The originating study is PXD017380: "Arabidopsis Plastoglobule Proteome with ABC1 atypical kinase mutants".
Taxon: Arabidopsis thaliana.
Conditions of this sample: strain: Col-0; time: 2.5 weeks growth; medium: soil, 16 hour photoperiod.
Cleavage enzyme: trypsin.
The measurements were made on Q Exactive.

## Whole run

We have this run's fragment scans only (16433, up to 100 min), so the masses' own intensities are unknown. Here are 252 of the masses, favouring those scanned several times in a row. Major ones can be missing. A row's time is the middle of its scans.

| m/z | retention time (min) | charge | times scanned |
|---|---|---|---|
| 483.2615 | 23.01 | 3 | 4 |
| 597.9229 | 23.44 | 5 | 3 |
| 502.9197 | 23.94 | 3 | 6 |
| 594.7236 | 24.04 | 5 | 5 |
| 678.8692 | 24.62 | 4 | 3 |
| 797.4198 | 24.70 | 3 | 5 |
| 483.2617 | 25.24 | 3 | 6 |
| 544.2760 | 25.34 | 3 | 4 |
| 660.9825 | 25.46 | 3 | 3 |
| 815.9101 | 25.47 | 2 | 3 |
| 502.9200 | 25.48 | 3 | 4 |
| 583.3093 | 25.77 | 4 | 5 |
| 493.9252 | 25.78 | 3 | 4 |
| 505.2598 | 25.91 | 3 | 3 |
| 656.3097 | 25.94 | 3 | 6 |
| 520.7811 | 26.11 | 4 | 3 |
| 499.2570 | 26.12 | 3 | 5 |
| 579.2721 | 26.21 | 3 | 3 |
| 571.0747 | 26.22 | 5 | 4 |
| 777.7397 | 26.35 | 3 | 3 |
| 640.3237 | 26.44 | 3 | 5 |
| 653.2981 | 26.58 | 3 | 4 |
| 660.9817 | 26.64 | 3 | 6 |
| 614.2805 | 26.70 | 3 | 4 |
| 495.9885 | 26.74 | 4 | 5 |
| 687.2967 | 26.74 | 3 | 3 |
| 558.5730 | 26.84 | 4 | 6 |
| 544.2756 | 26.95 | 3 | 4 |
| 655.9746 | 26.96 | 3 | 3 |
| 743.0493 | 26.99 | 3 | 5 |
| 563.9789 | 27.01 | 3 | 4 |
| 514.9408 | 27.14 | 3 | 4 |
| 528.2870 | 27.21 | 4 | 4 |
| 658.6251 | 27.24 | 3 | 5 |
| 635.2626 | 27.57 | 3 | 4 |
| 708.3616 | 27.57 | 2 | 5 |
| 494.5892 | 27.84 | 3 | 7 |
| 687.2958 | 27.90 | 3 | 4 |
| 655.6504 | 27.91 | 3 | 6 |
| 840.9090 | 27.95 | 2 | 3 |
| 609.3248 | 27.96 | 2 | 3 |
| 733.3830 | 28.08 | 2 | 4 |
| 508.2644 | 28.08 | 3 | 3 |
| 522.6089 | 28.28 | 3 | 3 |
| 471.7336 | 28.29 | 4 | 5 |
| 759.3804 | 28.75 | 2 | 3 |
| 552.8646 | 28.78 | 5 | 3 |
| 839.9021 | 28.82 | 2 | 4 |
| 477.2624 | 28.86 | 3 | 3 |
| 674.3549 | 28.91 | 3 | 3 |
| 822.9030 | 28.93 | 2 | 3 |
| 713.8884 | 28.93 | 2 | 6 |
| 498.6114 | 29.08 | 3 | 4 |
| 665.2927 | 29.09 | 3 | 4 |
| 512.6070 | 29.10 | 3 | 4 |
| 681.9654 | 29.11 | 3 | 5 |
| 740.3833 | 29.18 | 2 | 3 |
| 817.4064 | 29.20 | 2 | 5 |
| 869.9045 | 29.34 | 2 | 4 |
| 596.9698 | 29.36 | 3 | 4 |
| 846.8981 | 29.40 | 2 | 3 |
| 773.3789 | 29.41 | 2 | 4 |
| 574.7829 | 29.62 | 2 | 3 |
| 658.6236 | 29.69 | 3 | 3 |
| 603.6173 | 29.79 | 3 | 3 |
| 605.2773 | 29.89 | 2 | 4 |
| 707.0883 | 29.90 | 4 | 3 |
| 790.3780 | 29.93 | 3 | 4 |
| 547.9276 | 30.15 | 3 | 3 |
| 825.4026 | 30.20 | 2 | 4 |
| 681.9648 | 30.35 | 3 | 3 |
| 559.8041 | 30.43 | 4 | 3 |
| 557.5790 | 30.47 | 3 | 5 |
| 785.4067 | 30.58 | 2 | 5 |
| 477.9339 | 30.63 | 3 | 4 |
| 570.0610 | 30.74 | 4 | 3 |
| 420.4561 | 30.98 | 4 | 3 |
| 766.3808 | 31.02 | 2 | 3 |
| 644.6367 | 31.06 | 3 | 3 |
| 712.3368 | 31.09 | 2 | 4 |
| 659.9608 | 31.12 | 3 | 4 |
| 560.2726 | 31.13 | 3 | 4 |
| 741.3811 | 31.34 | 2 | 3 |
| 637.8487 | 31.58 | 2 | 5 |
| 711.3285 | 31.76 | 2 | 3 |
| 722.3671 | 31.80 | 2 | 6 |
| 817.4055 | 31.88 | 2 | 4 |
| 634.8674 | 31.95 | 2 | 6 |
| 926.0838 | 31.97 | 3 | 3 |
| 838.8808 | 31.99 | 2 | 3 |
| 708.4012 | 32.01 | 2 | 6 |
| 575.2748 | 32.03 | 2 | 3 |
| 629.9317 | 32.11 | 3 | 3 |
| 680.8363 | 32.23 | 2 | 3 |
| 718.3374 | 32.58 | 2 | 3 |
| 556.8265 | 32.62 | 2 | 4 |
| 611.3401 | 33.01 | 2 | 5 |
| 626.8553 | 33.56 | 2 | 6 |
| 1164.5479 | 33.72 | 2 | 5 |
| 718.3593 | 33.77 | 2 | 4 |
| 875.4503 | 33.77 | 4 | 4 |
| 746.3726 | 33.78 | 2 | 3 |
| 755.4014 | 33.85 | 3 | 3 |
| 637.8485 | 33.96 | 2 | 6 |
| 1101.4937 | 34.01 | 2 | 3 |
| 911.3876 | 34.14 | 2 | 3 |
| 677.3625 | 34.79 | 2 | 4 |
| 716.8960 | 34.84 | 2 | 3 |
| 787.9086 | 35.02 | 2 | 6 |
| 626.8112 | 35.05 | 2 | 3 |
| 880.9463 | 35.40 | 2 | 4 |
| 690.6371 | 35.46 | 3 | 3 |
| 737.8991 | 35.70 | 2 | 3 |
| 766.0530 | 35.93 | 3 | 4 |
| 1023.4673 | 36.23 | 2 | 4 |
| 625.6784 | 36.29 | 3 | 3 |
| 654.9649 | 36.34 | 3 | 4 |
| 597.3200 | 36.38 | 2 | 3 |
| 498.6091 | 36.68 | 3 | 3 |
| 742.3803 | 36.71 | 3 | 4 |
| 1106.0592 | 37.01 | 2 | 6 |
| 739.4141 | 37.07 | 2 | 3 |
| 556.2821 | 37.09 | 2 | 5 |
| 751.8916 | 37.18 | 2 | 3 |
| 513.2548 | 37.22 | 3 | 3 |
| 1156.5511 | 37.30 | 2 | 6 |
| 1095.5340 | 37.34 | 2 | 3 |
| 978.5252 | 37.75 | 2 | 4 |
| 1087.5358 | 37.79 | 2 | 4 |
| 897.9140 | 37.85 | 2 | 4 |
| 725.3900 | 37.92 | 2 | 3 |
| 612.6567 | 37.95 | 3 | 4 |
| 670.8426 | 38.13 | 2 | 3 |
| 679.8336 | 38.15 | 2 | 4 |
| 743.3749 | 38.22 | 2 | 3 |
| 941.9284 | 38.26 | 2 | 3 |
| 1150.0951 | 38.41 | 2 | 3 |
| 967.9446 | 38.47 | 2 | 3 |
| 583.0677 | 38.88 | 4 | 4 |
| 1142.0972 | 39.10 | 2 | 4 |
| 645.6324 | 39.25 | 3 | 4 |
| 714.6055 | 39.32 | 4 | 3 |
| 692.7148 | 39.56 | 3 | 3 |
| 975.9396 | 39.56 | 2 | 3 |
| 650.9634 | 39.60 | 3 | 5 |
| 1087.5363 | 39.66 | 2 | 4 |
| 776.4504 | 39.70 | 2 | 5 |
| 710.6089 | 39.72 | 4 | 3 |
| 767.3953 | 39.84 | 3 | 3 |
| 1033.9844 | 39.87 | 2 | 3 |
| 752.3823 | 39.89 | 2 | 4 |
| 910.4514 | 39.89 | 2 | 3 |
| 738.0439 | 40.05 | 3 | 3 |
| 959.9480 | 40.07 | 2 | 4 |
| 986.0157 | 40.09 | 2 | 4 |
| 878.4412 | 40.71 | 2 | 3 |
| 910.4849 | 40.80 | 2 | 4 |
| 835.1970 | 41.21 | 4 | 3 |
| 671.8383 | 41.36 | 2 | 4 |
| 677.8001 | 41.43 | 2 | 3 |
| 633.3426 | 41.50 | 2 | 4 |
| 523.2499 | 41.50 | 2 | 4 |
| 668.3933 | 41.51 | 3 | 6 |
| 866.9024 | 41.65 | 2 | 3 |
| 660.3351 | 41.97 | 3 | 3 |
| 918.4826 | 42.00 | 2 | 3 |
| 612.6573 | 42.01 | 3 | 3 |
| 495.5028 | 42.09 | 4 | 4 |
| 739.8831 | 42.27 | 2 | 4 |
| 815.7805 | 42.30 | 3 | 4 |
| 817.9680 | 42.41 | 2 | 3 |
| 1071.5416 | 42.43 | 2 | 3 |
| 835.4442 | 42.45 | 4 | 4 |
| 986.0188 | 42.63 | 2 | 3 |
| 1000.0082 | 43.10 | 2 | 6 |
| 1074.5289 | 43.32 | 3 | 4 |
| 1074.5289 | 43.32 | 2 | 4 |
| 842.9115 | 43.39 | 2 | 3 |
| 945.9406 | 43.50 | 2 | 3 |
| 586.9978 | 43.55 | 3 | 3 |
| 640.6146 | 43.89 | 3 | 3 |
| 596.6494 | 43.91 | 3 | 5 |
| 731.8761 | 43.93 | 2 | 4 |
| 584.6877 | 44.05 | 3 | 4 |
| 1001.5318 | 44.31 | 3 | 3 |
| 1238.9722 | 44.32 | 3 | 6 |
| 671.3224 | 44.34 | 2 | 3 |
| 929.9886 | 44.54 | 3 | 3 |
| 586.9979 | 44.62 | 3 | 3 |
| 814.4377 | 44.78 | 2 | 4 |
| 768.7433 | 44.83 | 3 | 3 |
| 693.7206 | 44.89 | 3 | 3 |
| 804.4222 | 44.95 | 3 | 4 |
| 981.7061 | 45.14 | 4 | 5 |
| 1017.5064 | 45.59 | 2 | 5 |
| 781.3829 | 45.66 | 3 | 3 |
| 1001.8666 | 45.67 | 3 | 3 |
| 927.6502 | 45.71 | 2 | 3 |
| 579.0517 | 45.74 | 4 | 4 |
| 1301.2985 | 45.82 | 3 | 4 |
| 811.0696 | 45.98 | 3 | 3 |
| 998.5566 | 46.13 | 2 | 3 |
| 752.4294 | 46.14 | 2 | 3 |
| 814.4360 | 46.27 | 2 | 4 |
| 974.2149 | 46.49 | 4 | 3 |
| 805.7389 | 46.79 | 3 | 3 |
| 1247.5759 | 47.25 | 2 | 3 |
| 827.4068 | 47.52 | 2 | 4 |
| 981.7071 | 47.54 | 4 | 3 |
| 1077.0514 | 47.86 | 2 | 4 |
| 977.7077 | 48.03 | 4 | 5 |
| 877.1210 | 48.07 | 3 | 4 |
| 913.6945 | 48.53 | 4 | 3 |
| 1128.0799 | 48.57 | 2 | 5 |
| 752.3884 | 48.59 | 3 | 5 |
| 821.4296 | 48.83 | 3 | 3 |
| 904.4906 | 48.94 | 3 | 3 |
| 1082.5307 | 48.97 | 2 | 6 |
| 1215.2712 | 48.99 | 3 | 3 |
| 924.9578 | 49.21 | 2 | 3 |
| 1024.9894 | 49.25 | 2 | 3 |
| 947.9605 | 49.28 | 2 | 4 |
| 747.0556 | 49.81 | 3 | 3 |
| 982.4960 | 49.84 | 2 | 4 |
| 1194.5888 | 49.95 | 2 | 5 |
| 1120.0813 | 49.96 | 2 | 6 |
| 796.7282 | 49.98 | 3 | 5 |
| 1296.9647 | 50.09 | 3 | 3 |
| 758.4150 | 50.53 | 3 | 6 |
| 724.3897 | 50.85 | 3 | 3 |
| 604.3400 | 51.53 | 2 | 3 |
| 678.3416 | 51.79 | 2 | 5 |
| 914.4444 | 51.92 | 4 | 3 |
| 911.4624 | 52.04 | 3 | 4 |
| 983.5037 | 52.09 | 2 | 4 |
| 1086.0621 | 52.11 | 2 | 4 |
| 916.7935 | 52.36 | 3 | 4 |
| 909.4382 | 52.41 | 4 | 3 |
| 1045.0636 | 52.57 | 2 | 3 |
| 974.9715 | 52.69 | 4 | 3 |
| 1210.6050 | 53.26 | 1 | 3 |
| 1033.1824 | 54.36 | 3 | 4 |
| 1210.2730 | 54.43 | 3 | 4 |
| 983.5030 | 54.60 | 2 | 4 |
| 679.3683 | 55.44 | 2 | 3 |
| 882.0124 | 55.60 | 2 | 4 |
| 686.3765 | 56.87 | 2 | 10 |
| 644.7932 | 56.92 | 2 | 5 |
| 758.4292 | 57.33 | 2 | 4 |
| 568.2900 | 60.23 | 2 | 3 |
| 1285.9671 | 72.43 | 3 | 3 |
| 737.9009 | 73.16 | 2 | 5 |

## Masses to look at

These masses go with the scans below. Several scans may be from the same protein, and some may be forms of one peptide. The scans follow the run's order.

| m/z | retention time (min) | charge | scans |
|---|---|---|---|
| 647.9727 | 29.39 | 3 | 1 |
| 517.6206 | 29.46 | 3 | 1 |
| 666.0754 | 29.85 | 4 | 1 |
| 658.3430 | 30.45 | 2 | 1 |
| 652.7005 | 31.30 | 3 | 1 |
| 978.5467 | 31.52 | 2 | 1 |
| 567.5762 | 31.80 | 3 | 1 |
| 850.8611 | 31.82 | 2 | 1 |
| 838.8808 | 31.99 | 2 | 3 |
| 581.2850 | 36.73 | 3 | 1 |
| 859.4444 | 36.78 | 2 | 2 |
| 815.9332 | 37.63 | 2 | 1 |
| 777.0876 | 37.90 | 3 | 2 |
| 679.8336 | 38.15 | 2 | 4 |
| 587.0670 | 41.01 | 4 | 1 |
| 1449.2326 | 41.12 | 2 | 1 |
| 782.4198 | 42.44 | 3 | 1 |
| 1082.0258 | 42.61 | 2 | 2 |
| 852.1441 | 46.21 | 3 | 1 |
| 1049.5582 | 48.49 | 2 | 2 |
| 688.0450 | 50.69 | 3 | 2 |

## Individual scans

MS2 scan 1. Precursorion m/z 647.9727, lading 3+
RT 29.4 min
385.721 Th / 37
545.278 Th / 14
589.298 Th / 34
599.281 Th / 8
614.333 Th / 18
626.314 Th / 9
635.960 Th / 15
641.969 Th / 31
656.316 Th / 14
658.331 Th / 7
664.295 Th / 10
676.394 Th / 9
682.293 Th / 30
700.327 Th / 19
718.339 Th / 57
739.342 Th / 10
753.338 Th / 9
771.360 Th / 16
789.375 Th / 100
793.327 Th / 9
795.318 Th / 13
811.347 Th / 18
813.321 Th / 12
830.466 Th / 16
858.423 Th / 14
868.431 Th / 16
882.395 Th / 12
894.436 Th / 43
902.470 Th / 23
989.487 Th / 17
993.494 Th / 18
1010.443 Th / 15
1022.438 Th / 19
Sequence: LSEKEAEAASLAEDAQQK + an aluminium ion in place of three protons (+23.958 Da) (site open)
P(correct): 40%
Lower-ranked matches: none of these - 60%
Peak annotations: 589.298 -> y5 | 641.969 -> prec-H2O(3+) | 664.295 -> b6-H2O | 682.293 -> b6 | 700.327 -> y6-H2O | 718.339 -> y6 | 771.360 -> y7-H2O | 789.375 -> y7 | 793.327 -> b7-H2O | 811.347 -> b7 | 882.395 -> b8 | 902.470 -> y8 | 989.487 -> y9 | 1022.438 -> b10-H2O

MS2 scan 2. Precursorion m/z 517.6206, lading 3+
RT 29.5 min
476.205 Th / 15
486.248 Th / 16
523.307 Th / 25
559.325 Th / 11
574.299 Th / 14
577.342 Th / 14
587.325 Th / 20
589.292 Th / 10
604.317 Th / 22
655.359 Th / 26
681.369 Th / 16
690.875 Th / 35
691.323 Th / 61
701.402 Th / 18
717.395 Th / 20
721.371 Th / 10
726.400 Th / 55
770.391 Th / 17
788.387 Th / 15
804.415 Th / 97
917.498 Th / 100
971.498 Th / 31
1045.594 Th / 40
Sequence: VAATYKILSNDEVK
P(correct): 99%
Peak annotations: 523.307 -> y9(2+) | 655.359 -> y11(2+) | 690.875 -> y12(2+) | 691.323 -> y6 | 717.395 -> y13-H2O(2+) | 726.400 -> y13(2+) | 804.415 -> y7 | 917.498 -> y8 | 1045.594 -> y9

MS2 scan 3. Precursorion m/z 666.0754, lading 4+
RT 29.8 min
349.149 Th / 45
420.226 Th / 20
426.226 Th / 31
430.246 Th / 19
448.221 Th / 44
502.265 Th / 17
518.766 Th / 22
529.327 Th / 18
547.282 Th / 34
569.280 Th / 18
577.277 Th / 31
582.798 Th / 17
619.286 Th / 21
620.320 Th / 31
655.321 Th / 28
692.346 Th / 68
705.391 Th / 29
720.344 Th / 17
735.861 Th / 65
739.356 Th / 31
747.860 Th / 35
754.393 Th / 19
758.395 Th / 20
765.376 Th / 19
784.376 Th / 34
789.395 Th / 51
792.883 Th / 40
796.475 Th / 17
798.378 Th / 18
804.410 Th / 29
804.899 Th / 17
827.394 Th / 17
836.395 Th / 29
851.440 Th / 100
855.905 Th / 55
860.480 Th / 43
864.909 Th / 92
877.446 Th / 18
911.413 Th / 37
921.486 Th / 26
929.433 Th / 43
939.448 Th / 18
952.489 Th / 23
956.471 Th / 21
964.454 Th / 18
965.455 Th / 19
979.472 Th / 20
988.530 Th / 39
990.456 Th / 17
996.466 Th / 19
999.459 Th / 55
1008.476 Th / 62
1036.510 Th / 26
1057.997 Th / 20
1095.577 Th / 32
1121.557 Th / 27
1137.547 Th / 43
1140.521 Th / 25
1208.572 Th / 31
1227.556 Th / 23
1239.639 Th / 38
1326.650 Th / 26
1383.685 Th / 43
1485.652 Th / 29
Sequence: AYNVVVSAEGSNSGSGSSSSEAYKVPK
P(correct): 99%
Peak annotations: 349.149 -> b3 | 420.226 -> a4 | 448.221 -> b4 | 547.282 -> b5 | 582.798 -> y11-H2O(2+) | 620.320 -> y12(2+) | 655.321 -> y13-NH3(2+) | 692.346 -> y14(2+) | 735.861 -> y15(2+) | 784.376 -> y16-NH3(2+) | 792.883 -> y16(2+) | 804.410 -> b8 | 827.394 -> y17-H2O(2+) | 836.395 -> y17(2+) | 855.905 -> y18-H2O(2+) | 864.909 -> y18(2+) | 921.486 -> y8 | 929.433 -> y19(2+) | 999.459 -> y21-H2O(2+) | 1008.476 -> y21(2+) | 1057.997 -> y22(2+) | 1095.577 -> y10 | 1239.639 -> y12 | 1326.650 -> y13 | 1383.685 -> y14

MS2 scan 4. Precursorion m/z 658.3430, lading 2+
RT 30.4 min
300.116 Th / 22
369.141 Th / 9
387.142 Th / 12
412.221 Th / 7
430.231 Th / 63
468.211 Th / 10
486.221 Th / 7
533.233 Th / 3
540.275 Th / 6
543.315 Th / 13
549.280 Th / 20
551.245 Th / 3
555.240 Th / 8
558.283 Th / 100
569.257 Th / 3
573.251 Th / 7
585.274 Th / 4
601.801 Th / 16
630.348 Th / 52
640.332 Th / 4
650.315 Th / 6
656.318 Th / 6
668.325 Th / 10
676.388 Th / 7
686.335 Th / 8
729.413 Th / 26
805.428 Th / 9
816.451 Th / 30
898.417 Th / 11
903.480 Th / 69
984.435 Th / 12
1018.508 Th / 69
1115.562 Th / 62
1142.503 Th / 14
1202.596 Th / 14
Sequence: ISPDSSVSLPDAK
P(correct): 99%
Peak annotations: 412.221 -> y4-H2O | 430.231 -> y4 | 486.221 -> PDSSV internal | 543.315 -> y5 | 549.280 -> y11-H2O(2+) | 558.283 -> y11(2+) | 569.257 -> b6-H2O | 573.251 -> PDSSVS internal | 601.801 -> y12(2+) | 630.348 -> y6 | 668.325 -> b7-H2O | 686.335 -> b7 | 729.413 -> y7 | 816.451 -> y8 | 903.480 -> y9 | 1018.508 -> y10 | 1115.562 -> y11 | 1202.596 -> y12

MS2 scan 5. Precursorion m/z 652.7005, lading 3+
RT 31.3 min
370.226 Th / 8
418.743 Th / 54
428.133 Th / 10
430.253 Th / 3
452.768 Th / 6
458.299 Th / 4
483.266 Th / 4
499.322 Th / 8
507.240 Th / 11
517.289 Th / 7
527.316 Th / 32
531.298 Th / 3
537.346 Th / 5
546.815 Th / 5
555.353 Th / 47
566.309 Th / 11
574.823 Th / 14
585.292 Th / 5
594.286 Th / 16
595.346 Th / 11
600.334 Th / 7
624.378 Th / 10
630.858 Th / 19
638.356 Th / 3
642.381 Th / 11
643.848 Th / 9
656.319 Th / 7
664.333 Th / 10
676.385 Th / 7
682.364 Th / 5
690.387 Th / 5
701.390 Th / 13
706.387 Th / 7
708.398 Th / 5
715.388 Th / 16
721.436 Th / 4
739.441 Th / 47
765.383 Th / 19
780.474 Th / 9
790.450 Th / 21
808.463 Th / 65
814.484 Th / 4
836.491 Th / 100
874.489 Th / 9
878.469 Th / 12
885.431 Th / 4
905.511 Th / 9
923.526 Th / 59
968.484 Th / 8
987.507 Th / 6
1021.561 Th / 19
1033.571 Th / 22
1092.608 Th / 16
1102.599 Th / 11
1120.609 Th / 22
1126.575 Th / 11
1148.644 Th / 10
Sequence: KLDVAPPSPQSPPSPPTLK
P(correct): 99%
Peak annotations: 370.226 -> y7(2+) | 418.743 -> y8(2+) | 458.299 -> y4 | 517.289 -> b10(2+) | 527.316 -> b5 | 537.346 -> y5-H2O | 555.353 -> y5 | 566.309 -> y11-NH3(2+) | 574.823 -> y11(2+) | 600.334 -> b12-H2O(2+) | 624.378 -> b6 | 642.381 -> y6 | 706.387 -> y14-H2O(2+) | 715.388 -> y14(2+) | 721.436 -> b7 | 739.441 -> y7 | 790.450 -> b8-H2O | 808.463 -> b8 | 836.491 -> y8 | 905.511 -> b9 | 923.526 -> y9 | 1033.571 -> b10 | 1092.608 -> a11 | 1102.599 -> b11-H2O | 1120.609 -> b11 | 1148.644 -> y11

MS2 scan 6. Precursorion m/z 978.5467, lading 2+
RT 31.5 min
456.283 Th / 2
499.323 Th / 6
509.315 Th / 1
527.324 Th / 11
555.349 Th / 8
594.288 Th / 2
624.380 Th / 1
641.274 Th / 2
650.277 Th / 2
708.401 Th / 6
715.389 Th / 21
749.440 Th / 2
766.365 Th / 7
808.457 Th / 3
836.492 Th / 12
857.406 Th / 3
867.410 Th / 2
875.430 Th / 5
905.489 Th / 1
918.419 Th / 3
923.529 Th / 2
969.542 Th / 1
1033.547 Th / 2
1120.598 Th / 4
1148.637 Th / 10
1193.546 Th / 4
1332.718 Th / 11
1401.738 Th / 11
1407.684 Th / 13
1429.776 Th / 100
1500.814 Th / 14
The same neutral mass as scan 5, at another charge and at about the same time. The peaks in common include that scan's b6, b8, b11, y5, y8, y9, y11 and y14(2+).
Sequence: KLDVAPPSPQSPPSPPTLK
P(correct): 90%
Peak annotations: 456.283 -> b4 | 499.323 -> a5 | 509.315 -> b5-H2O | 527.324 -> b5 | 555.349 -> y5 | 594.288 -> PPSPQS internal | 624.380 -> b6 | 715.389 -> y14(2+) | 808.457 -> b8 | 836.492 -> y8 | 905.489 -> b18(2+) | 923.529 -> y9 | 969.542 -> prec-H2O(2+) | 1120.598 -> b11 | 1148.637 -> y11 | 1332.718 -> y13 | 1401.738 -> b14 | 1429.776 -> y14 | 1500.814 -> y15

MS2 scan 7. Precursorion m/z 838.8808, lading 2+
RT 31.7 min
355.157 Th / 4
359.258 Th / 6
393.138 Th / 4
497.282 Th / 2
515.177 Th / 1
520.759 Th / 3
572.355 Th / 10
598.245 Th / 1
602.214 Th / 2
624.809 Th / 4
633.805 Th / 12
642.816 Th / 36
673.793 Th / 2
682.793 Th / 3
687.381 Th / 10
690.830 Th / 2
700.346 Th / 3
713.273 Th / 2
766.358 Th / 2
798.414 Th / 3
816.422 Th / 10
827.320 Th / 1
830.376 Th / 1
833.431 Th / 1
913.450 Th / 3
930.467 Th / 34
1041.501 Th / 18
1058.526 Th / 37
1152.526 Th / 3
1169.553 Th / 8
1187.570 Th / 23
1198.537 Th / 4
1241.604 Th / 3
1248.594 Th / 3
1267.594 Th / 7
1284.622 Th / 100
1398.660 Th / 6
Sequence: DYNPEQNEDNVLAR
P(correct): 99%
Peak annotations: 393.138 -> b3 | 520.759 -> y9-H2O(2+) | 572.355 -> y5 | 598.245 -> PEQNE internal | 602.214 -> b5-NH3 | 633.805 -> y11-H2O(2+) | 642.816 -> y11(2+) | 687.381 -> y6 | 690.830 -> y12-H2O(2+) | 713.273 -> PEQNED internal | 798.414 -> y7-H2O | 816.422 -> y7 | 830.376 -> prec-NH3(2+) | 930.467 -> y8 | 1041.501 -> y9-NH3 | 1058.526 -> y9 | 1169.553 -> y10-H2O | 1187.570 -> y10 | 1267.594 -> y11-NH3 | 1284.622 -> y11 | 1398.660 -> y12

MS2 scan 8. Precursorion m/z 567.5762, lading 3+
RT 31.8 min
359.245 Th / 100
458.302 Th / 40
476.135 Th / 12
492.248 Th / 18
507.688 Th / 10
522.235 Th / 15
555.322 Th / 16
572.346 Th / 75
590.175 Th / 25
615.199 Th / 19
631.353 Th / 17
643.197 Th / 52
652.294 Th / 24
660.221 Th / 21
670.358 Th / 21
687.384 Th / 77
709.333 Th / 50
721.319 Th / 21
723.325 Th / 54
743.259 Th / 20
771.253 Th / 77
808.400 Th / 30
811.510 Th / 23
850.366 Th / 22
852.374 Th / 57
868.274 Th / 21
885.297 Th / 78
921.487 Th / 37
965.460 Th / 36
Sequence: DYNPEQNEDNVLAR and an aluminium ion in place of three protons (+23.958 Da), position not fixed by the fragments
P(correct): 90%
Peak annotations: 359.245 -> y3 | 458.302 -> y4 | 555.322 -> y5-NH3 | 572.346 -> y5 | 615.199 -> a5 | 643.197 -> b5 | 670.358 -> y6-NH3 | 687.384 -> y6 | 743.259 -> a6 | 771.253 -> b6 | 868.274 -> b7-NH3 | 885.297 -> b7

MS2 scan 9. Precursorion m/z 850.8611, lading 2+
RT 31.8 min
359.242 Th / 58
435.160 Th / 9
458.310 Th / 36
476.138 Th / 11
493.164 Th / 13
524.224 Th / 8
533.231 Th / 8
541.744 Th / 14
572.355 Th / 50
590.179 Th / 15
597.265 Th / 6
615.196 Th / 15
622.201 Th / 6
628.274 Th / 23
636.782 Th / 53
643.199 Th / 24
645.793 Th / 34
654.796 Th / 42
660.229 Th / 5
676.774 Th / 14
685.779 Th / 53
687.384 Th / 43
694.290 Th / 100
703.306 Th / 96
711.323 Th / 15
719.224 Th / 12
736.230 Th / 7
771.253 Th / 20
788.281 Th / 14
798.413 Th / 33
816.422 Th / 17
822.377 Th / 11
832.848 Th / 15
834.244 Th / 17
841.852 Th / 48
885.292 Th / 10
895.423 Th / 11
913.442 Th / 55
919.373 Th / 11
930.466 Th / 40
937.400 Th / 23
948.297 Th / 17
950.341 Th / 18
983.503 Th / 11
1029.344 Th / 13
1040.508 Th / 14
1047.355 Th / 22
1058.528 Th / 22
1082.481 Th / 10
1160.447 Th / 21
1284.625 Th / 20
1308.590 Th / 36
The same neutral mass as scan 8, at another charge and at about the same time. A modification may sit on another residue here, which would move the fragments between the two sites. The peaks in common include that scan's b5, b6, b7, y3, y4, y5 and y6.
Sequence: DYNPEQNEDNVLAR and an aluminium ion in place of three protons (+23.958 Da), position not fixed by the fragments
P(correct): 90%
Peak annotations: 359.242 -> y3 | 458.310 -> y4 | 493.164 -> NPE[Cation:Al]Q internal | 572.355 -> y5 | 597.265 -> y10-H2O(2+) | 643.199 -> b5 | 645.793 -> y11-H2O(2+) | 654.796 -> y11(2+) | 687.384 -> y6 | 703.306 -> y12-NH3(2+) | 771.253 -> b6 | 798.413 -> y7-H2O | 816.422 -> y7 | 841.852 -> prec-H2O(2+) | 885.292 -> b7 | 913.442 -> y8-NH3 | 930.466 -> y8 | 1040.508 -> y9-H2O | 1058.528 -> y9 | 1308.590 -> y11

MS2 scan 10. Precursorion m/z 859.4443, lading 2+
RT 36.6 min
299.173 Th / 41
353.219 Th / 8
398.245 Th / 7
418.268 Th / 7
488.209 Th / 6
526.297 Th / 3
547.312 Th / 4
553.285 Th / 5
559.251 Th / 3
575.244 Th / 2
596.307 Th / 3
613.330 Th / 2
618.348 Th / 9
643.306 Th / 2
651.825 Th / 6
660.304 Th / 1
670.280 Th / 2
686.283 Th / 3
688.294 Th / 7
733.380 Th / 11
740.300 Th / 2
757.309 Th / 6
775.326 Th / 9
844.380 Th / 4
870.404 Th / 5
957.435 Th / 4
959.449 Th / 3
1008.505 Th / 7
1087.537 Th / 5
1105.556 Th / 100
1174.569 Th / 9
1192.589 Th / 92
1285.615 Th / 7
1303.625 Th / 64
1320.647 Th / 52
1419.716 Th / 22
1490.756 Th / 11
Sequence: LNAVQSPFQDAESIAK
P(correct): 99%
Peak annotations: 299.173 -> b3 | 398.245 -> b4 | 418.268 -> y4 | 526.297 -> b5 | 547.312 -> y5 | 553.285 -> y10(2+) | 559.251 -> PFQDA internal | 596.307 -> b6-NH3 | 613.330 -> b6 | 618.348 -> y6 | 651.825 -> y12-H2O(2+) | 688.294 -> PFQDAE internal | 733.380 -> y7 | 1008.505 -> y9 | 1087.537 -> y10-H2O | 1105.556 -> y10 | 1174.569 -> y11-H2O | 1192.589 -> y11 | 1303.625 -> y12-NH3 | 1320.647 -> y12 | 1419.716 -> y13 | 1490.756 -> y14

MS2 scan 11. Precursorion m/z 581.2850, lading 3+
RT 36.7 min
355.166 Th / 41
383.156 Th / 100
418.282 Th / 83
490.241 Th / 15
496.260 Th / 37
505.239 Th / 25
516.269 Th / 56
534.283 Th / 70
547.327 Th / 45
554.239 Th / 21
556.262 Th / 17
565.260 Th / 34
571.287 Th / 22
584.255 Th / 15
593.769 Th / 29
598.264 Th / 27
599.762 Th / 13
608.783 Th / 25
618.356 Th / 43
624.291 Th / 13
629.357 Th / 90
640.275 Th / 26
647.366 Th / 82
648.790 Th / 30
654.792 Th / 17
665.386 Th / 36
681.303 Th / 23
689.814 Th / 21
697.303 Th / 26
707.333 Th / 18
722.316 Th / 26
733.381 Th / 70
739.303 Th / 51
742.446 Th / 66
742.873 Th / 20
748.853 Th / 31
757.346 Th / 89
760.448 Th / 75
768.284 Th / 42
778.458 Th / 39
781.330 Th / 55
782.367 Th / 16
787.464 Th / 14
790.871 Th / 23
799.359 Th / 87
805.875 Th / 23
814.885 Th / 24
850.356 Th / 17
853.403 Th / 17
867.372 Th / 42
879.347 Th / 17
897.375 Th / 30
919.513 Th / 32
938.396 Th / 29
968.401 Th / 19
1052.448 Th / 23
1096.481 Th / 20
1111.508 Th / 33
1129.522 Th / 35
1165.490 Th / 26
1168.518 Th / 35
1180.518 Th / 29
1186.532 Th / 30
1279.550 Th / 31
Sequence: LNAVQSPFQDAESIAK with an aluminium ion in place of three protons (+23.958 Da) (unlocalised)
P(correct): 40%
Lower-ranked matches: none of these - 60%
Peak annotations: 556.262 -> y10-H2O(2+) | 565.260 -> y10(2+) | 608.783 -> y11(2+) | 618.356 -> y6 | 748.853 -> y14-H2O(2+) | 757.346 -> y7 | 805.875 -> y15-H2O(2+) | 814.885 -> y15(2+) | 867.372 -> y8-H2O | 1111.508 -> y10-H2O | 1129.522 -> y10

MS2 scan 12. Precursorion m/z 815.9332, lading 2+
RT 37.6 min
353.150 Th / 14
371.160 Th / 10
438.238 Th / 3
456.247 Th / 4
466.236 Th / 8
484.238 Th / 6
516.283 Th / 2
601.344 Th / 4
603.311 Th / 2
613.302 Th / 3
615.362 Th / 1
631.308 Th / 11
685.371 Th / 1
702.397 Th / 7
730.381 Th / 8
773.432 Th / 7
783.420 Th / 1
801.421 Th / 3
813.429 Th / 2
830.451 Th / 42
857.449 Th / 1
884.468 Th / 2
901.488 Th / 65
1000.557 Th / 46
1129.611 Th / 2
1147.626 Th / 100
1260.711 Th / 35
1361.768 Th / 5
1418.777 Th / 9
Sequence: DPGTIFVAGATGQAGIR
P(correct): 99%
Peak annotations: 353.150 -> b4-H2O | 371.160 -> b4 | 456.247 -> a5 | 466.236 -> b5-H2O | 484.238 -> b5 | 516.283 -> PGTIF internal | 601.344 -> y6 | 613.302 -> b6-H2O | 631.308 -> b6 | 685.371 -> y7-NH3 | 702.397 -> y7 | 730.381 -> b7 | 773.432 -> y8 | 801.421 -> b8 | 813.429 -> y9-NH3 | 830.451 -> y9 | 884.468 -> y10-NH3 | 901.488 -> y10 | 1000.557 -> y11 | 1129.611 -> y12-H2O | 1147.626 -> y12 | 1260.711 -> y13 | 1361.768 -> y14 | 1418.777 -> y15

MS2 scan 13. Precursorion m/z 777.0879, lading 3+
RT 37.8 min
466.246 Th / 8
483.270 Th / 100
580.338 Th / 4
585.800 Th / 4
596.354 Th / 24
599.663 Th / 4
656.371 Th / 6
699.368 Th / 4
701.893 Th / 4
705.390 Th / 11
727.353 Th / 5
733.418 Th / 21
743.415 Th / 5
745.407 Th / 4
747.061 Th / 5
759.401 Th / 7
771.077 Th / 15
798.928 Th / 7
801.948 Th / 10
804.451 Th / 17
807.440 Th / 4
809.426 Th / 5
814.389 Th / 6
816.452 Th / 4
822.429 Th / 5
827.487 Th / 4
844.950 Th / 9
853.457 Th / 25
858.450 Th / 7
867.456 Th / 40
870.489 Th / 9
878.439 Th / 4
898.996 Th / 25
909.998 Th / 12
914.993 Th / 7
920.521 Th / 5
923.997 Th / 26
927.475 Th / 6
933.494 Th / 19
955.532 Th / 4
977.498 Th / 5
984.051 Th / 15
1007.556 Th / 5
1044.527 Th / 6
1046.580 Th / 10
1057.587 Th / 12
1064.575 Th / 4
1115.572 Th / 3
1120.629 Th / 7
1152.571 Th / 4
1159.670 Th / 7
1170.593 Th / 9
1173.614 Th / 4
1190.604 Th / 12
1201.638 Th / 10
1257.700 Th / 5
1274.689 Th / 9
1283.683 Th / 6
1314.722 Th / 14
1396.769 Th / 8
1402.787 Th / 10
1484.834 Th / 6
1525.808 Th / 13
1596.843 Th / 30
Sequence: TNFGIGHSIKDLLEAHIPPGGR
P(correct): 99%
Peak annotations: 466.246 -> y5-NH3 | 483.270 -> y5 | 580.338 -> y11(2+) | 585.800 -> b11(2+) | 596.354 -> y6 | 656.371 -> y19(3+) | 701.893 -> y13(2+) | 705.390 -> y20(3+) | 727.353 -> b7 | 733.418 -> y7 | 771.077 -> prec-H2O(3+) | 798.928 -> b15(2+) | 801.948 -> y15(2+) | 804.451 -> y8 | 814.389 -> b8 | 858.450 -> b16-H2O(2+) | 867.456 -> b16(2+) | 870.489 -> y16(2+) | 898.996 -> y17(2+) | 914.993 -> b17-H2O(2+) | 923.997 -> b17(2+) | 927.475 -> b9 | 933.494 -> y9 | 955.532 -> y18(2+) | 984.051 -> y19(2+) | 1046.580 -> y10 | 1057.587 -> y20(2+) | 1152.571 -> b11-H2O | 1159.670 -> y11 | 1170.593 -> b11 | 1274.689 -> y12 | 1283.683 -> b12 | 1396.769 -> b13 | 1402.787 -> y13 | 1525.808 -> b14 | 1596.843 -> b15

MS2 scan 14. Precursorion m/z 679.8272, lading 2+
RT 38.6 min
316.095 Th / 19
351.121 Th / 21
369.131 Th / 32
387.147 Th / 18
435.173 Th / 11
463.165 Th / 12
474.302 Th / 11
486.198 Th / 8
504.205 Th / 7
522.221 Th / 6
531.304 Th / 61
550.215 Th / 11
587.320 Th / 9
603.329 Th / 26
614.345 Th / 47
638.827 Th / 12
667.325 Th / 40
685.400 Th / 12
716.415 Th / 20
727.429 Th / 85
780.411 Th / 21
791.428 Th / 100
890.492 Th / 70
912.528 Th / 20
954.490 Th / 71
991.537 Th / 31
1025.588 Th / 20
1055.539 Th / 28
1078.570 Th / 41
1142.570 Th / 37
Sequence: ESSTYLM[Oxidation]GWLR
P(correct): 99%
Peak annotations: 387.147 -> b4-H2O | 531.304 -> y4 | 550.215 -> b5-H2O | 614.345 -> y5-CH4SO | 727.429 -> y6-CH4SO | 791.428 -> y6 | 890.492 -> y7-CH4SO | 954.490 -> y7 | 991.537 -> y8-CH4SO | 1055.539 -> y8 | 1078.570 -> y9-CH4SO | 1142.570 -> y9

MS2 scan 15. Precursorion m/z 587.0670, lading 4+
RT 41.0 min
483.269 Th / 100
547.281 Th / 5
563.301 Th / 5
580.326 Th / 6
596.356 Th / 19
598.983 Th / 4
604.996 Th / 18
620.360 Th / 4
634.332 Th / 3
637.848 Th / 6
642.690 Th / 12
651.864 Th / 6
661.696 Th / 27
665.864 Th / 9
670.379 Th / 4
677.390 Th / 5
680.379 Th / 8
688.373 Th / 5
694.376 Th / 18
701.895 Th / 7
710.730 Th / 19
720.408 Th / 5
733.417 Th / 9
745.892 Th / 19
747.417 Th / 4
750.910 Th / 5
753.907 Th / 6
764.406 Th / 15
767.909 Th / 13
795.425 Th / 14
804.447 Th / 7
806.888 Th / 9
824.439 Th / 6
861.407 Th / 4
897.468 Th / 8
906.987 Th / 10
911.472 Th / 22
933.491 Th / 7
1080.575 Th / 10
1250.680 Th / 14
Against scan 13, the neutral mass is about 16.00 Da heavier. Shared peaks include scan 13's y5, y6, y7, y8, y9, y11(2+) and y13(2+). Moved by the same mass, divided by the ion's charge: that scan's y17(2+) to 906.987, y19(3+) to 661.696, y20(3+) to 710.730.
Sequence: TNFGIGH[Oxidation]SIKDLLEAHIPPGGR
P(correct): 70%
Lower-ranked matches: none of these - 30%
Peak annotations: 483.269 -> y5 | 580.326 -> y11(2+) | 596.356 -> y6 | 604.996 -> y17(3+) | 637.848 -> y12(2+) | 642.690 -> y18(3+) | 661.696 -> y19(3+) | 701.895 -> y13(2+) | 710.730 -> y20(3+) | 733.417 -> y7 | 804.447 -> y8 | 906.987 -> y17(2+) | 933.491 -> y9

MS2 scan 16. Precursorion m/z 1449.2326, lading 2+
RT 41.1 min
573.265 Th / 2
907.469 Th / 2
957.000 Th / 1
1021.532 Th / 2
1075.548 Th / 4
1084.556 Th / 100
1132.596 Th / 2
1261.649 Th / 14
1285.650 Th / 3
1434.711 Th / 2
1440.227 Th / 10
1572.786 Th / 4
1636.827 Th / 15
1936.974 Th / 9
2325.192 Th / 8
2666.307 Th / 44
Sequence: VVEVSTDPSAPSRPVDELFSVIPEDGR
P(correct): 90%
Peak annotations: 573.265 -> y5 | 957.000 -> y17(2+) | 1075.548 -> y20-H2O(2+) | 1084.556 -> y20(2+) | 1132.596 -> y10 | 1261.649 -> y11 | 1285.650 -> y24(2+) | 1440.227 -> prec-H2O(2+) | 1572.786 -> y14 | 1636.827 -> b16 | 2325.192 -> b22 | 2666.307 -> b25

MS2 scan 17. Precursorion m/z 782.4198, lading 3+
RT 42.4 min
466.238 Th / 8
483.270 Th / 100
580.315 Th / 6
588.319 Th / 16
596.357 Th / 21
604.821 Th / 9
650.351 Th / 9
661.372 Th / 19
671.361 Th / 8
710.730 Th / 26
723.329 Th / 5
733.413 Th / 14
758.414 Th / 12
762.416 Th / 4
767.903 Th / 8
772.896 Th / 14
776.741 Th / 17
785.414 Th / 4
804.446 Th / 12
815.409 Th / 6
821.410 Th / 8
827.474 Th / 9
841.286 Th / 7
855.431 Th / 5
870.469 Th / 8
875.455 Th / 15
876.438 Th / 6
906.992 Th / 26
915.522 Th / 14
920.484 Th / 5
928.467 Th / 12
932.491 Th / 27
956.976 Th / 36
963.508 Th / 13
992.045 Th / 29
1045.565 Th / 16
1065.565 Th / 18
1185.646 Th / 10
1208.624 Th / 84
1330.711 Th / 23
Sequence: TNFGIGH[Oxidation]SIKDLLEAHIPPGGR
P(correct): 35%
Lower-ranked matches: none of these - 65%
Peak annotations: 466.238 -> y5-NH3 | 483.270 -> y5 | 596.357 -> y6 | 650.351 -> b12(2+) | 733.413 -> y7 | 776.741 -> prec-NH3(3+) | 804.446 -> y8 | 875.455 -> b16(2+) | 906.992 -> y17(2+) | 992.045 -> y19(2+) | 1065.565 -> y20(2+)

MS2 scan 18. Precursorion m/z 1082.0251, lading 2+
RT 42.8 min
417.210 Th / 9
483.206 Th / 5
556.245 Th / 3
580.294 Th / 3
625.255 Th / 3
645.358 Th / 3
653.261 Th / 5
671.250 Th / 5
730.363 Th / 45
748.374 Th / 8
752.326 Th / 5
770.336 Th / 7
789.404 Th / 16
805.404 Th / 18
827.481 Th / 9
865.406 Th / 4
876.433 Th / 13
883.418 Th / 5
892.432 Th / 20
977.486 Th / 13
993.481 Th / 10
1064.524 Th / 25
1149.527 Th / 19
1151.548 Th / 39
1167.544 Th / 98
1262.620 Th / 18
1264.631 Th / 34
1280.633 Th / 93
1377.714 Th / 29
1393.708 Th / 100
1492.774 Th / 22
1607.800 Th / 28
Sequence: TSYGFDVLLSSTSGP[Oxidation]AFNAGR
P(correct): 30%
Lower-ranked matches: none of these - 70%
Peak annotations: 556.245 -> b5 | 653.261 -> b6-H2O | 748.374 -> y7 | 752.326 -> b7-H2O | 770.336 -> b7 | 805.404 -> y8 | 865.406 -> b8-H2O | 883.418 -> b8 | 892.432 -> y9 | 993.481 -> y10 | 1149.527 -> y12-H2O | 1167.544 -> y12 | 1262.620 -> y13-H2O | 1280.633 -> y13 | 1393.708 -> y14 | 1492.774 -> y15 | 1607.800 -> y16

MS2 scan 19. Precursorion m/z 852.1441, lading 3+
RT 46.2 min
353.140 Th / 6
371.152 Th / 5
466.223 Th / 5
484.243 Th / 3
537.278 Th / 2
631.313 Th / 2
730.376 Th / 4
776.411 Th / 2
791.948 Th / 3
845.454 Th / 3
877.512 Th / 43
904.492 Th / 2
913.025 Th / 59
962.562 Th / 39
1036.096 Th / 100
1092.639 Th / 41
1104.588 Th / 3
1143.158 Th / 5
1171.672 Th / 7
Compared with scan 12, this peptide measures about 923.56 Da heavier. The peaks in common include scan 12's b4, b5, b6 and b7.
Sequence: DPGTIFVAGATGQAGIRIAQTLLQR
P(correct): 90%
Peak annotations: 371.152 -> b4 | 484.243 -> b5 | 631.313 -> b6 | 730.376 -> b7 | 877.512 -> y17(2+) | 913.025 -> y18(2+) | 962.562 -> y19(2+) | 1036.096 -> y20(2+) | 1092.639 -> y21(2+) | 1143.158 -> y22(2+) | 1171.672 -> y23(2+)

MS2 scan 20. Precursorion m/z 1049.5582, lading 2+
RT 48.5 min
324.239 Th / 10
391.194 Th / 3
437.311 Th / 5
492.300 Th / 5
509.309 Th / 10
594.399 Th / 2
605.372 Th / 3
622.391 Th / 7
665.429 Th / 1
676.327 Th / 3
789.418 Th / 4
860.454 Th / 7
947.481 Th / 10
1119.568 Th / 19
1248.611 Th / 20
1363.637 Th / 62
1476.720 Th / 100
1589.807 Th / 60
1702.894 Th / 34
Sequence: NAPILILDEATSALDAVSER
P(correct): 99%
Peak annotations: 391.194 -> y3 | 437.311 -> PILI internal | 509.309 -> b5 | 594.399 -> a6 | 605.372 -> b6-NH3 | 622.391 -> b6 | 665.429 -> PILILD internal | 676.327 -> y6 | 789.418 -> y7 | 860.454 -> y8 | 947.481 -> y9 | 1119.568 -> y11 | 1248.611 -> y12 | 1363.637 -> y13 | 1476.720 -> y14 | 1589.807 -> y15 | 1702.894 -> y16

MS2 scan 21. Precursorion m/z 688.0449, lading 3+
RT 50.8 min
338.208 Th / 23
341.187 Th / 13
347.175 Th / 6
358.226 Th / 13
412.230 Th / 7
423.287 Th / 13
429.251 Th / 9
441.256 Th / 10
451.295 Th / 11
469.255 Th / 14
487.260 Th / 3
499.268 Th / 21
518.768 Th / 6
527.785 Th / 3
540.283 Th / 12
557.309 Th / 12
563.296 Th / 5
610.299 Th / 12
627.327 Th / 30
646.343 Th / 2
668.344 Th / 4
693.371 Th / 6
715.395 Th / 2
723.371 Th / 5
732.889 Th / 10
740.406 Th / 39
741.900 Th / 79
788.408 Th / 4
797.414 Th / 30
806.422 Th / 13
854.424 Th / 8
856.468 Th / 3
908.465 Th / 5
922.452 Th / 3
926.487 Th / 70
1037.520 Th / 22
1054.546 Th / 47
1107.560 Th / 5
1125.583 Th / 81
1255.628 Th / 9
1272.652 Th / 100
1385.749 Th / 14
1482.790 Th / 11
Sequence: [Gln->pyro-Glu]-QILIEPIFAQWIQSAHGK
P(correct): 99%
Peak annotations: 338.208 -> b3 | 347.175 -> FAQ internal | 412.230 -> y4 | 429.251 -> PIFA internal | 451.295 -> b4 | 487.260 -> EPIF internal | 499.268 -> y5 | 518.768 -> y9-H2O(2+) | 557.309 -> PIFAQ internal | 563.296 -> y10(2+) | 610.299 -> y6-NH3 | 627.327 -> y6 | 693.371 -> y12(2+) | 723.371 -> y7-NH3 | 732.889 -> y13-H2O(2+) | 740.406 -> y7 | 741.900 -> y13(2+) | 797.414 -> y14-H2O(2+) | 806.422 -> y14(2+) | 908.465 -> y8-H2O | 926.487 -> y8 | 1037.520 -> y9-NH3 | 1054.546 -> y9 | 1107.560 -> y10-H2O | 1125.583 -> y10 | 1255.628 -> y11-NH3 | 1272.652 -> y11 | 1385.749 -> y12 | 1482.790 -> y13

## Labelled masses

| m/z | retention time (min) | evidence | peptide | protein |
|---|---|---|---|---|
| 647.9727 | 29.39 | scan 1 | LSEKEAEAASLAEDAQQK plus an aluminium ion in place of three protons (+23.958 Da), site not determined (only a guess) | PTAC16, if the peptide is right |
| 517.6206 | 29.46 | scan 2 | VAATYKILSNDEVK | PTAC16 |
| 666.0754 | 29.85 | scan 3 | AYNVVVSAEGSNSGSGSSSSEAYKVPK | PTAC16 |
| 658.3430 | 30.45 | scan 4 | ISPDSSVSLPDAK | hypothetical protein (A0A7G2ESL0) |
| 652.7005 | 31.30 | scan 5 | KLDVAPPSPQSPPSPPTLK | HCF173 |
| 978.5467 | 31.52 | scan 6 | KLDVAPPSPQSPPSPPTLK | HCF173 |
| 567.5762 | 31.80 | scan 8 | DYNPEQNEDNVLAR, carrying an aluminium ion in place of three protons (+23.958 Da) at an undetermined site | psaB |
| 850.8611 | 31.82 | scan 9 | DYNPEQNEDNVLAR with an aluminium ion in place of three protons (+23.958 Da); the site is not settled | psaB |
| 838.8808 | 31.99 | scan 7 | DYNPEQNEDNVLAR | psaB |
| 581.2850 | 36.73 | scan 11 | LNAVQSPFQDAESIAK, carrying an aluminium ion in place of three protons (+23.958 Da) at an undetermined site (only a guess) | PTAC16, if the peptide is right |
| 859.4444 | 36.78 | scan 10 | LNAVQSPFQDAESIAK | PTAC16 |
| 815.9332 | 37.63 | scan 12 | DPGTIFVAGATGQAGIR | PTAC16 |
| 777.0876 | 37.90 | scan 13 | TNFGIGHSIKDLLEAHIPPGGR | psaB |
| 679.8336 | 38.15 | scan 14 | ESSTYLM[Oxidation]GWLR | psaB |
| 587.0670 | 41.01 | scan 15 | TNFGIGH[Oxidation]SIKDLLEAHIPPGGR (uncertain) | psaB, if the peptide is right |
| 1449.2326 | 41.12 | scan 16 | VVEVSTDPSAPSRPVDELFSVIPEDGR | PTAC16 |
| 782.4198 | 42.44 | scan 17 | TNFGIGH[Oxidation]SIKDLLEAHIPPGGR (only a guess) | psaB, if the peptide is right |
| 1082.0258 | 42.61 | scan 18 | TSYGFDVLLSSTSGP[Oxidation]AFNAGR (only a guess) | psaB, if the peptide is right |
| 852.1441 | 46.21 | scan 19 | DPGTIFVAGATGQAGIRIAQTLLQR | PTAC16 |
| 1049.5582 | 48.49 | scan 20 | NAPILILDEATSALDAVSER | ABCB28 |
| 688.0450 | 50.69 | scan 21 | [Gln->pyro-Glu]-QILIEPIFAQWIQSAHGK | psaB |

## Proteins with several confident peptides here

- Scans 2, 3, 10, 12, 16 and 19: 6 peptides of Protein PLASTID TRANSCRIPTIONALLY ACTIVE 16, chloroplastic (PTAC16, Q9STF2). These scans cover residues 90-114, 134-147, 149-164, 272-298 and 319-345 of its 510 residues. Scans 1 and 11 may belong here too.
- Scans 7, 8, 9, 13, 14 and 21: 4 peptides of Photosystem I P700 chlorophyll a apoprotein A2 (psaB, P56767). These scans cover residues 293-314, 397-410, 452-469 and 611-621 of its 734 residues. Scans 15, 17 and 18 may belong here too.